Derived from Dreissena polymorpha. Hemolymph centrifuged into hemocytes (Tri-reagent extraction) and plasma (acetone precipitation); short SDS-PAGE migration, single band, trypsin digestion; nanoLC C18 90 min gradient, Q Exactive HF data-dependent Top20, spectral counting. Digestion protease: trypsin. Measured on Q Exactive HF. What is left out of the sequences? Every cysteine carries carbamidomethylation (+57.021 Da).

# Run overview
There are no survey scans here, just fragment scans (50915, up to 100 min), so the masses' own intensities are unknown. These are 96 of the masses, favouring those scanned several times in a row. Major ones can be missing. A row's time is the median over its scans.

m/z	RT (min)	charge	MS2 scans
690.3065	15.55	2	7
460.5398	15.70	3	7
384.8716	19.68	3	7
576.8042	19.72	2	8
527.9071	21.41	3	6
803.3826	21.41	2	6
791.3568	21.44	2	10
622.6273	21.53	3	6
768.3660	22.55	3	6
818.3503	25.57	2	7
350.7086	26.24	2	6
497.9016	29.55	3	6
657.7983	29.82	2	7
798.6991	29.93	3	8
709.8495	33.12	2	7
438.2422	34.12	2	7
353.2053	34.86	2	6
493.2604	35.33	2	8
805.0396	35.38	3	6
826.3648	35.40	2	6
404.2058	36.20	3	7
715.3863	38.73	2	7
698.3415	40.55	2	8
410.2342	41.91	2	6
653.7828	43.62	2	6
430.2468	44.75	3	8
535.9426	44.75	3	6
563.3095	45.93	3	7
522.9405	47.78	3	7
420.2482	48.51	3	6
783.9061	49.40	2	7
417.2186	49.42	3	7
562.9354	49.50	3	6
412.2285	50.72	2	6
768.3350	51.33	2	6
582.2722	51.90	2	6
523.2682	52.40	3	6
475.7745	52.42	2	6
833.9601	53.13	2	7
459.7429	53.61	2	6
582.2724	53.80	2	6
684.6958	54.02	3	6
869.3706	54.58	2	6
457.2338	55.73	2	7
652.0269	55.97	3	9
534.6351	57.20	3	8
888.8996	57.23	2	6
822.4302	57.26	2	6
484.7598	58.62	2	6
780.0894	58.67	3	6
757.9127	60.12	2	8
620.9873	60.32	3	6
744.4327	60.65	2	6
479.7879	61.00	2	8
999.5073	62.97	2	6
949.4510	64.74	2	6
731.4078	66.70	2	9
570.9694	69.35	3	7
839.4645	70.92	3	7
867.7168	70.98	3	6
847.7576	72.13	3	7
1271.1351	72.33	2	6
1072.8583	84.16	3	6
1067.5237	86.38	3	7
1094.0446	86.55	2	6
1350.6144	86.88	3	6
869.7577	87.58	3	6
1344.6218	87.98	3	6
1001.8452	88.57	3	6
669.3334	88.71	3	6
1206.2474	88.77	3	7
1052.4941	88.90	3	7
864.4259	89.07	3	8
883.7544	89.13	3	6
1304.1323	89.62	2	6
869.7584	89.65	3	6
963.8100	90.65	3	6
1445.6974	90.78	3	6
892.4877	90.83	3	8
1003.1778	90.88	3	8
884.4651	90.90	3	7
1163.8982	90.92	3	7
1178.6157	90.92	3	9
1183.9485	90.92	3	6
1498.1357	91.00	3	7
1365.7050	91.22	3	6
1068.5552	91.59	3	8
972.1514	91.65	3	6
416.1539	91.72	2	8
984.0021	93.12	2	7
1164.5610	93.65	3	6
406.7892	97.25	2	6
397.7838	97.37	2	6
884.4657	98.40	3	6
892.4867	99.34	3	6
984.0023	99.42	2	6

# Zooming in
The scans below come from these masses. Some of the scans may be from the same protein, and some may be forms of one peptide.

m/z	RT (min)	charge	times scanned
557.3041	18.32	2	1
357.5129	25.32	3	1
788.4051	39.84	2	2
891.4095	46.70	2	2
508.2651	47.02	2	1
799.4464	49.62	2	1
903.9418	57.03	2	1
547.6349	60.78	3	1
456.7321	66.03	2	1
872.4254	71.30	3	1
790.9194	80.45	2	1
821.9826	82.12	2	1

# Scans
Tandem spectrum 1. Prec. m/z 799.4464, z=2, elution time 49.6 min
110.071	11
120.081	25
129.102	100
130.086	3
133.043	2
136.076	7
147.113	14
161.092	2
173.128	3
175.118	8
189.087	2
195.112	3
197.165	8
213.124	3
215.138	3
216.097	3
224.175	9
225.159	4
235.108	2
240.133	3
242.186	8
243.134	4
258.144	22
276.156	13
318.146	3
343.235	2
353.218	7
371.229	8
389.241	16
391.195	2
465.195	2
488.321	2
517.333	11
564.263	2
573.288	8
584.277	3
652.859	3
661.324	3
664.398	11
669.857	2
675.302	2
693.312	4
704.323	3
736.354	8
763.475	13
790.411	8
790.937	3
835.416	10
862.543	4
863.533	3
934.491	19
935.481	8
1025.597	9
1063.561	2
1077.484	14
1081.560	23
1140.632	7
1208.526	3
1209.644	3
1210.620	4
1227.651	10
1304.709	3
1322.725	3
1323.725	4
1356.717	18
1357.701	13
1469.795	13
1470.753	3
Possible sequences:
- KLESDYVVFKIEK (near certain, 99%)
Protein: ADF-H domain-containing protein (DPMN_093834, A0A9D4R1D6)
Peak labels: 147.11 (y1); 276.16 (y2); 389.24 (y3); 517.33 (y4); 664.40 (y5); 763.48 (y6); 862.54 (y7); 1025.60 (y8); 1140.63 (y9); 1227.65 (y10); 1356.72 (y11); 1469.80 (y12); 242.19 (b2); 371.23 (b3); 573.29 (b5); 736.35 (b6); 835.42 (b7); 934.49 (b8); 1081.56 (b9); 1209.64 (b10); 1322.73 (b11); 129.10 (y1-H2O); 130.09 (y1-NH3); 258.14 (y2-H2O); 1210.62 (y10-NH3); 669.86 (y11-H2O++); 224.18 (b2-H2O); 225.16 (b2-NH3); 353.22 (b3-H2O); 1063.56 (b9-H2O); 1304.71 (b11-H2O); 652.86 (b11-H2O++); 343.24 (a3); 790.94 (prec-NH3++); 215.14 (int LE-CO); 243.13 (int LE); 465.20 (int SDYV); 488.32 (int VFKI); 120.08 (immonium F); 136.08 (immonium Y); 1323.73 (b11 13C)

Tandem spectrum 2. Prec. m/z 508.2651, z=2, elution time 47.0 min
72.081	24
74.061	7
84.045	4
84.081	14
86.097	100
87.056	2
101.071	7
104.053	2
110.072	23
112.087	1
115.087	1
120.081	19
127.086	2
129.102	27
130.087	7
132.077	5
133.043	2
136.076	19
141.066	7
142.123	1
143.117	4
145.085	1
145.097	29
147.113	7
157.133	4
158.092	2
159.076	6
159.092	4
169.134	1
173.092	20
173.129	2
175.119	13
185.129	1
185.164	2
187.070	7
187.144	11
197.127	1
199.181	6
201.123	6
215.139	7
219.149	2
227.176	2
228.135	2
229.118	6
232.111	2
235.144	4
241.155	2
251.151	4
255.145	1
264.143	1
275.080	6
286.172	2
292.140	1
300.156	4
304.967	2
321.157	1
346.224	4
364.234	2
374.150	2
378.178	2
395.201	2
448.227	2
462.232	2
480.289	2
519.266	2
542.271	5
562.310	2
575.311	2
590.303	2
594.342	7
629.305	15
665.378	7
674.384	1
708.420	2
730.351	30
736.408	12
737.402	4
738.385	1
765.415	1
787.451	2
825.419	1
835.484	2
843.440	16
Possible sequences:
- TAITSFGYR (near certain, 99%)
Protein: Programmed cell death protein 6 (DPMN_173092, A0A9D4E4F4)
Peak labels: 175.12 (y1); 395.20 (y3); 542.27 (y4); 629.31 (y5); 730.35 (y6); 843.44 (y7); 173.09 (b2); 286.17 (b3); 158.09 (y1-NH3); 321.16 (y2-NH3); 378.18 (y3-NH3); 825.42 (y7-H2O); 74.06 (a1); 145.10 (a2); 157.13 (int AI-CO); 185.13 (int AI); 187.14 (int IT-CO); 197.13 (int IT-H2O); 215.14 (int IT); 86.10 (immonium L/I); 112.09 (immonium R-NH3); 120.08 (immonium F); 136.08 (immonium Y)

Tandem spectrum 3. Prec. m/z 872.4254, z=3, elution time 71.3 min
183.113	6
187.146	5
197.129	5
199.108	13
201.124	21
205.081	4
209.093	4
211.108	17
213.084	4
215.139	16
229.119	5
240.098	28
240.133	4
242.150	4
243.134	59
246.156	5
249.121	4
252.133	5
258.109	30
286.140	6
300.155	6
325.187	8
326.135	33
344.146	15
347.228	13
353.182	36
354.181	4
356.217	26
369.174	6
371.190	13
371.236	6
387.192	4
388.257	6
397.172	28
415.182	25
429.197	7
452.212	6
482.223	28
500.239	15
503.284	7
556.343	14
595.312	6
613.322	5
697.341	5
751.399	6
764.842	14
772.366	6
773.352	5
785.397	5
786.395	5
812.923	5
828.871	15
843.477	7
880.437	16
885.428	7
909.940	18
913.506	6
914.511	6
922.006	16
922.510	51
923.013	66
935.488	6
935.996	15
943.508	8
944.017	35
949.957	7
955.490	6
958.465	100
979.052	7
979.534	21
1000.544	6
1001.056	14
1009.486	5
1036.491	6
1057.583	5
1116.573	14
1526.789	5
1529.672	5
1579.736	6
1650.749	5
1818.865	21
Possible sequences:
- EVDAIATPPAADNSFHVETFDQLK (near certain, 99%)
Protein: Uncharacterized protein (DPMN_184266, A0A9D4I679)
Peak labels: 388.26 (y3); 503.28 (y4); 751.40 (y6); 880.44 (y7); 1116.57 (y9); 1579.74 (y13); 1818.87 (y16); 909.94 (y16++); 958.47 (y17++); 229.12 (b2); 344.15 (b3); 415.18 (b4); 371.24 (y3-NH3); 949.96 (y17-NH3++); 211.11 (b2-H2O); 326.14 (b3-H2O); 397.17 (b4-H2O); 201.12 (a2); 240.13 (int PAA); 258.11 (int AAD); 286.14 (int VDA); 300.16 (int DAI); 452.21 (int PPAAD)

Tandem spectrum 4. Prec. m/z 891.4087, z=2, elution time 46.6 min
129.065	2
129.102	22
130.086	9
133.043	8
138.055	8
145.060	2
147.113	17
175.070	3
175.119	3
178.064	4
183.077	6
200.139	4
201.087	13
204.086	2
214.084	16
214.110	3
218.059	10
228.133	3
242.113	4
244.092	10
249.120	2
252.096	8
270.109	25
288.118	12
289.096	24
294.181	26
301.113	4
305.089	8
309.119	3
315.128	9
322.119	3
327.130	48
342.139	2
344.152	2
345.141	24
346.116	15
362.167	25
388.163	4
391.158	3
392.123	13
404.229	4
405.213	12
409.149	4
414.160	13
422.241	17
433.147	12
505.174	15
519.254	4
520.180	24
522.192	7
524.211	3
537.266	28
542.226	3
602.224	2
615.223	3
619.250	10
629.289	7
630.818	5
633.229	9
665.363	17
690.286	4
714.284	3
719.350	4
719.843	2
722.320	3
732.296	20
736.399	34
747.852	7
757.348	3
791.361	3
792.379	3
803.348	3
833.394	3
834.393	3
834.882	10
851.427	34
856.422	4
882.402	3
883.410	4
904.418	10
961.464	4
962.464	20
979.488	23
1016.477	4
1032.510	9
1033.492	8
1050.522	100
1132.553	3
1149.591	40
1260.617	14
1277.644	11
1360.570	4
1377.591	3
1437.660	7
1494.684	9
Possible sequences:
- [Acetyl]-ASSGCQVAQDAKDQFK (near certain, 99%)
Protein: ADF-H domain-containing protein (DPMN_093834, A0A9D4R1D6)
Peak labels: 147.11 (y1); 294.18 (y2); 422.24 (y3); 537.27 (y4); 665.36 (y5); 736.40 (y6); 851.43 (y7); 979.49 (y8); 1050.52 (y9); 1149.59 (y10); 1277.64 (y11); 1437.66 (y12); 719.35 (y12++); 1494.68 (y13); 747.85 (y13++); 791.36 (y14++); 834.88 (y15++); 201.09 (b2); 288.12 (b3); 345.14 (b4); 505.17 (b5); 633.23 (b6); 732.30 (b7); 803.35 (b8); 1360.57 (b13); 129.10 (y1-H2O); 130.09 (y1-NH3); 404.23 (y3-H2O); 405.21 (y3-NH3); 519.25 (y4-H2O); 834.39 (y7-NH3); 961.46 (y8-H2O); 962.46 (y8-NH3); 1032.51 (y9-H2O); 1033.49 (y9-NH3); 1132.55 (y10-NH3); 1260.62 (y11-NH3); 630.82 (y11-NH3++); 183.08 (b2-H2O); 270.11 (b3-H2O); 327.13 (b4-H2O); 615.22 (b6-H2O); 714.28 (b7-H2O); 882.40 (prec-H2O++); 145.06 (int SG); 175.07 (int SS); 200.14 (int AK); 218.06 (int GC); 228.13 (int QV); 244.09 (int QD); 289.10 (int CQ); 305.09 (int SGC); 315.13 (int AQD); 346.12 (int GCQ); 388.16 (int CQV); 391.16 (int DQF); 392.12 (int SSGC); 433.15 (int SGCQ); 133.04 (immonium C(cam))

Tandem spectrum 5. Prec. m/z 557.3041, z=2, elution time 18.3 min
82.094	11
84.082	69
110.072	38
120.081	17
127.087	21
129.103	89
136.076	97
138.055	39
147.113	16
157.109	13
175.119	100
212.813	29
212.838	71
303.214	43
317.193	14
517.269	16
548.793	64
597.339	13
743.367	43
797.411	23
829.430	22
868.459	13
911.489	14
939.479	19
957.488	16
Possible sequences:
- RTIPEAEAAR (near certain, 99%)
Protein: Uncharacterized protein (DPMN_184266, A0A9D4I679)
Peak labels: 175.12 (y1); 317.19 (y3); 517.27 (y5); 743.37 (y7); 957.49 (y9); 597.34 (b5); 797.41 (b7); 868.46 (b8); 939.48 (b9); 157.11 (y1-H2O); 911.49 (a9); 548.79 (prec-NH3++)

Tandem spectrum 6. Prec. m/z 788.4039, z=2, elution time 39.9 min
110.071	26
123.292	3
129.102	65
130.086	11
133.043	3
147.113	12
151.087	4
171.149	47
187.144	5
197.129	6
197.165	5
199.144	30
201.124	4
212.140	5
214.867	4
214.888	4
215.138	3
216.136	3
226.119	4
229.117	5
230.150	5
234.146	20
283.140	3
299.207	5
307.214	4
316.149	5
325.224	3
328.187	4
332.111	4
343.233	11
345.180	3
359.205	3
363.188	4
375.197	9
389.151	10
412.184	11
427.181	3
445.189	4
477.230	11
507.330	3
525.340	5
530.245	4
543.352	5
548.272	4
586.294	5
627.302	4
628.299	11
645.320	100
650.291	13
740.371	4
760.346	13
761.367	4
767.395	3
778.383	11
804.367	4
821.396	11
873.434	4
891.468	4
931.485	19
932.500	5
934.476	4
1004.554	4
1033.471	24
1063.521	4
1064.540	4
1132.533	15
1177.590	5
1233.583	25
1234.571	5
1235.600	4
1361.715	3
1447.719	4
Possible sequences: unassigned

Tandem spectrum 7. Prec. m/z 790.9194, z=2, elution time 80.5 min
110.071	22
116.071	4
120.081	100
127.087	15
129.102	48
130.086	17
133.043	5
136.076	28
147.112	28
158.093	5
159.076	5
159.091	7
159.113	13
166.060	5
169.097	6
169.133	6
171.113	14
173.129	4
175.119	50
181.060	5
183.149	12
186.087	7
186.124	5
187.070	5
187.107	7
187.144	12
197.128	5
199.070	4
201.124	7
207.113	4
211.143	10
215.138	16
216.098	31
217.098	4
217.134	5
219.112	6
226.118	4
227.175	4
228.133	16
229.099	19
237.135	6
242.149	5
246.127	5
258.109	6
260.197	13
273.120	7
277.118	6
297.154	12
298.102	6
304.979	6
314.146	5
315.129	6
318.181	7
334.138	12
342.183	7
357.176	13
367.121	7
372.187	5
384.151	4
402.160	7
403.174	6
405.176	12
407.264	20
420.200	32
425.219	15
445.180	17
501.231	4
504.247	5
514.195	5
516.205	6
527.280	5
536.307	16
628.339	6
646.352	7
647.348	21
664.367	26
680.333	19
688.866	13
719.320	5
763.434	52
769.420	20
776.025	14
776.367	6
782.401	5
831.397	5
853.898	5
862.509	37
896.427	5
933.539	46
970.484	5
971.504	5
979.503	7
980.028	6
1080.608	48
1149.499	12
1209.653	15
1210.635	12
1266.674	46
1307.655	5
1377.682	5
Possible sequences:
- VSQGEFAVVQEFLK (near certain, 99%)
Protein: Uncharacterized protein (DPMN_184266, A0A9D4I679)
Peak labels: 147.11 (y1); 260.20 (y2); 407.26 (y3); 536.31 (y4); 664.37 (y5); 763.43 (y6); 862.51 (y7); 933.54 (y8); 1080.61 (y9); 1209.65 (y10); 1266.67 (y11); 187.11 (b2); 372.19 (b4); 501.23 (b5); 129.10 (y1-H2O); 130.09 (y1-NH3); 646.35 (y5-H2O); 647.35 (y5-NH3); 688.87 (y12-H2O++); 169.10 (b2-H2O); 297.15 (b3-H2O); 159.11 (a2); 782.40 (prec-NH3++); 158.09 (int QG-CO); 159.08 (int GE-CO); 171.11 (int AV); 186.09 (int QG); 187.07 (int GE); 216.10 (int SQ); 219.11 (int FA); 228.13 (int VQ); 258.11 (int QE); 273.12 (int SQG); 277.12 (int EF); 315.13 (int QGE); 318.18 (int FAV); 334.14 (int GEF); 357.18 (int VQE); 402.16 (int SQGE); 405.18 (int QEF); 504.25 (int VQEF); 120.08 (immonium F)

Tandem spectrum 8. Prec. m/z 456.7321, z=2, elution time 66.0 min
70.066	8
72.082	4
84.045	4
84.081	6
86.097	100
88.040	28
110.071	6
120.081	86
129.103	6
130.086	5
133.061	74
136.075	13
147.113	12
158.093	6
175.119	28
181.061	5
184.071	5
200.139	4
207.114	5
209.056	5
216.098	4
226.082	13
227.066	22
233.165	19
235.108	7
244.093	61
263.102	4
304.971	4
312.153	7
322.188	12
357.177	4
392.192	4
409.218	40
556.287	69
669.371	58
Possible sequences:
- DQLFSFR (near certain, 99%)
Protein: Uncharacterized protein (DPMN_184266, A0A9D4I679)
Peak labels: 175.12 (y1); 322.19 (y2); 409.22 (y3); 556.29 (y4); 669.37 (y5); 244.09 (b2); 357.18 (b3); 158.09 (y1-NH3); 392.19 (y3-NH3); 226.08 (b2-H2O); 227.07 (b2-NH3); 88.04 (a1); 216.10 (a2); 207.11 (int FS-CO); 235.11 (int FS); 84.05 (immonium Q-NH3); 86.10 (immonium L/I); 120.08 (immonium F)

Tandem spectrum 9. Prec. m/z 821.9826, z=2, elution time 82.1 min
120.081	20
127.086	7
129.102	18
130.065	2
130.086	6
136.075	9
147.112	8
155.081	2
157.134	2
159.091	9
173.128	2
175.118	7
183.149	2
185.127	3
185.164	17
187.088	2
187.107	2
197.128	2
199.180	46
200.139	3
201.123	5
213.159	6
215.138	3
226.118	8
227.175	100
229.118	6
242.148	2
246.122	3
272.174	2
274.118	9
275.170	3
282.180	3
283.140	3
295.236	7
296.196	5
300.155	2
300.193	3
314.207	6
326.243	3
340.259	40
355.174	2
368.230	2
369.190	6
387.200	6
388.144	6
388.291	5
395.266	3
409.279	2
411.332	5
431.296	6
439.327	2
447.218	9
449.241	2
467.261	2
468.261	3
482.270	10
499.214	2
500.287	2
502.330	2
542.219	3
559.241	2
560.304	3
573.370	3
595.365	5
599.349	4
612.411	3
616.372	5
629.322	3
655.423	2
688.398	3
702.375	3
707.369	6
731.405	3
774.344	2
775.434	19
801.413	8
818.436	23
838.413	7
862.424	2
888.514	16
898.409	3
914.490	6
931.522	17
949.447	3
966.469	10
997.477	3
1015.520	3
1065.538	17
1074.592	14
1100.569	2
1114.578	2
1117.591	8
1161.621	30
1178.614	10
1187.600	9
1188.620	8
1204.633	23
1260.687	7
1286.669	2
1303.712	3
Possible sequences:
- LLLVSWISDNAK[Carbamyl]IK (very likely, 85%)
Protein: ADF-H domain-containing protein (DPMN_093834, A0A9D4R1D6)
Peak labels: 147.11 (y1); 431.30 (y3); 502.33 (y4); 616.37 (y5); 731.41 (y6); 818.44 (y7); 931.52 (y8); 1117.59 (y9); 1204.63 (y10); 1303.71 (y11); 227.18 (b2); 340.26 (b3); 439.33 (b4); 129.10 (y1-H2O); 130.09 (y1-NH3); 599.35 (y5-NH3); 801.41 (y7-NH3); 914.49 (y8-NH3); 1100.57 (y9-NH3); 1187.60 (y10-NH3); 1286.67 (y11-NH3); 199.18 (a2); 411.33 (a4); 173.13 (int IS-CO); 185.16 (int LV-CO); 187.11 (int VS); 201.12 (int IS); 213.16 (int LV); 246.12 (int SW-CO); 274.12 (int SW); 282.18 (int LVS-H2O); 300.19 (int LVS); 326.24 (int LLV); 369.19 (int SWI-H2O); 387.20 (int SWI); 388.14 (int SDNA); 159.09 (immonium W)

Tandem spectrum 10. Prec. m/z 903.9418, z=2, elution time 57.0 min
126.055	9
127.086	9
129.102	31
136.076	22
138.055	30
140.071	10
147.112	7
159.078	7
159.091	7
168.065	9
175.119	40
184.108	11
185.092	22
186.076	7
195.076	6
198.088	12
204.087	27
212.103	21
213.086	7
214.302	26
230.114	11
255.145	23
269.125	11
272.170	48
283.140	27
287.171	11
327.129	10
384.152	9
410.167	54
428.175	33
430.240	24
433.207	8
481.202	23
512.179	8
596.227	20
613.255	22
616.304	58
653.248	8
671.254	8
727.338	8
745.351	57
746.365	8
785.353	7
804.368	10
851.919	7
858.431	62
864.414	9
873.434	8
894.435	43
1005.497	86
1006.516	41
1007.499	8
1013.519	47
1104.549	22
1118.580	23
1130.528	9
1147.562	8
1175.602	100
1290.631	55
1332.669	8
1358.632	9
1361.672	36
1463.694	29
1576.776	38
Possible sequences:
- QTGGTADGLFIEGEGTPR isolated at M+1 (near certain, 99%)
Protein: Uncharacterized protein (DPMN_184266, A0A9D4I679)
Peak labels: 175.12 (y1); 272.17 (y2); 430.24 (y4); 616.30 (y6); 745.35 (y7); 858.43 (y8); 1005.50 (y9); 1118.58 (y10); 1175.60 (y11); 1290.63 (y12); 1361.67 (y13); 1576.78 (y16); 230.11 (b2); 255.15 (y2-NH3); 727.34 (y7-H2O); 212.10 (b2-H2O); 213.09 (b2-NH3); 269.13 (b3-H2O); 327.13 (b4-NH3); 428.18 (b5-NH3); 613.26 (b7-H2O); 671.25 (b8-NH3); 1358.63 (b14-H2O); 894.44 (prec-H2O++); 159.08 (int TG); 433.21 (int DGLF)

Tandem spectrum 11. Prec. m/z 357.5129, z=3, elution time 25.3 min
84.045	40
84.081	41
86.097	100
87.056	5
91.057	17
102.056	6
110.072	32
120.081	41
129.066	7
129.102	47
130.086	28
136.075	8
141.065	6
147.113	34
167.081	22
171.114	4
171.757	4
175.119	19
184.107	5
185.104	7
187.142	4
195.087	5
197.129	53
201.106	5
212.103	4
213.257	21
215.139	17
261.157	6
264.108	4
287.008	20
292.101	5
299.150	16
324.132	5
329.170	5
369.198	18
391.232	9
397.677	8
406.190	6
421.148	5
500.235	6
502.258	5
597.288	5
Possible sequences:
- QMLTPMHGR (very likely, 95%)
Protein: Uncharacterized protein (DPMN_184266, A0A9D4I679)
Peak labels: 175.12 (y1); 369.20 (y3); 185.10 (y3++); 500.24 (y4); 597.29 (y5); 299.15 (y5++); 84.05 (immonium Q-NH3); 86.10 (immonium L/I); 110.07 (immonium H)

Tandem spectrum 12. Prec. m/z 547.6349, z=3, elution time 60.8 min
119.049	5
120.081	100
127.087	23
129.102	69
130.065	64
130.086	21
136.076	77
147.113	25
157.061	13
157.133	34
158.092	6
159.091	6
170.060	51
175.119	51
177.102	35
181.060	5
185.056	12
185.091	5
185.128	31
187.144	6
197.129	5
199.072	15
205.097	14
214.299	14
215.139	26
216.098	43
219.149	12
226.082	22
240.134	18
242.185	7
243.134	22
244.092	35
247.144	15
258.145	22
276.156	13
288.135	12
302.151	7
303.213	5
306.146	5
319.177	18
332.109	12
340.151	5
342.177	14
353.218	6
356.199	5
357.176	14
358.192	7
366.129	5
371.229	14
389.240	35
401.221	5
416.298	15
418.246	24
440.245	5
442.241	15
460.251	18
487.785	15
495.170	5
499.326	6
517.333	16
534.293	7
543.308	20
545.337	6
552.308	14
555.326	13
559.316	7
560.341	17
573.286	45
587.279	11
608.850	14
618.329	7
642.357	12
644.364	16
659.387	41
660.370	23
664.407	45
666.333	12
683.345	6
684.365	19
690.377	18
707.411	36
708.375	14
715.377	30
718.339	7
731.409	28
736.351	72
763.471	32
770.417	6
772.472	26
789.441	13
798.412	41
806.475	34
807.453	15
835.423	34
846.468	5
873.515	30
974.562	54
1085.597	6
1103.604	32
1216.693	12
Relative to scan 1, the neutral mass is about 43.00 Da heavier. Shared peaks include that scan's b2, b3, b5, b6, b7, y1, y2 and y3. Shifted by that mass: that scan's y4 to 560.34, y5 to 707.41, y6 to 806.48.
Possible sequences:
- KLESDYVVFK[Carbamyl]IEK (very likely, 90%)
Protein: ADF-H domain-containing protein (DPMN_093834, A0A9D4R1D6)
Peak labels: 147.11 (y1); 276.16 (y2); 389.24 (y3); 560.34 (y4); 707.41 (y5); 806.48 (y6); 242.19 (b2); 371.23 (b3); 573.29 (b5); 736.35 (b6); 835.42 (b7); 129.10 (y1-H2O); 130.09 (y1-NH3); 258.15 (y2-H2O); 543.31 (y4-NH3); 690.38 (y5-NH3); 789.44 (y6-NH3); 353.22 (b3-H2O); 440.25 (b4-H2O); 718.34 (b6-H2O); 332.11 (int ESD); 366.13 (int SDY); 418.25 (int VFK[Carbamyl]); 495.17 (int ESDY); 120.08 (immonium F); 136.08 (immonium Y)

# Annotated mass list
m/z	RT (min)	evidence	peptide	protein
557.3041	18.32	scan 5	RTIPEAEAAR	Uncharacterized protein (A0A9D4I679)
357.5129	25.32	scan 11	QMLTPMHGR	Uncharacterized protein (A0A9D4I679)
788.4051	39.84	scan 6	unknown	-
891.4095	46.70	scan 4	[Acetyl]-ASSGCQVAQDAKDQFK	ADF-H domain-containing protein (A0A9D4R1D6)
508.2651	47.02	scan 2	TAITSFGYR	Programmed cell death protein 6 (A0A9D4E4F4)
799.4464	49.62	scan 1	KLESDYVVFKIEK	ADF-H domain-containing protein (A0A9D4R1D6)
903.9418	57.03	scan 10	QTGGTADGLFIEGEGTPR isolated at M+1	Uncharacterized protein (A0A9D4I679)
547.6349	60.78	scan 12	KLESDYVVFK[Carbamyl]IEK	ADF-H domain-containing protein (A0A9D4R1D6)
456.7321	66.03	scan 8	DQLFSFR	Uncharacterized protein (A0A9D4I679)
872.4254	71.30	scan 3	EVDAIATPPAADNSFHVETFDQLK	Uncharacterized protein (A0A9D4I679)
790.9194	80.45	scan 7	VSQGEFAVVQEFLK	Uncharacterized protein (A0A9D4I679)
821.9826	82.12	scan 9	LLLVSWISDNAK[Carbamyl]IK	ADF-H domain-containing protein (A0A9D4R1D6)

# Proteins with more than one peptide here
- Scans 1, 4, 9 and 12: 3 peptides of ADF-H domain-containing protein (DPMN_093834, A0A9D4R1D6). These scans cover residues 2-17, 23-35 and 78-91 of its 132 residues.
- Scans 3, 5, 7, 8, 10 and 11: 6 peptides of Uncharacterized protein (DPMN_184266, A0A9D4I679). These scans cover residues 295-308, 374-382, 1373-1382, 1570-1587, 2191-2197 and 2459-2482 of its 3539 residues.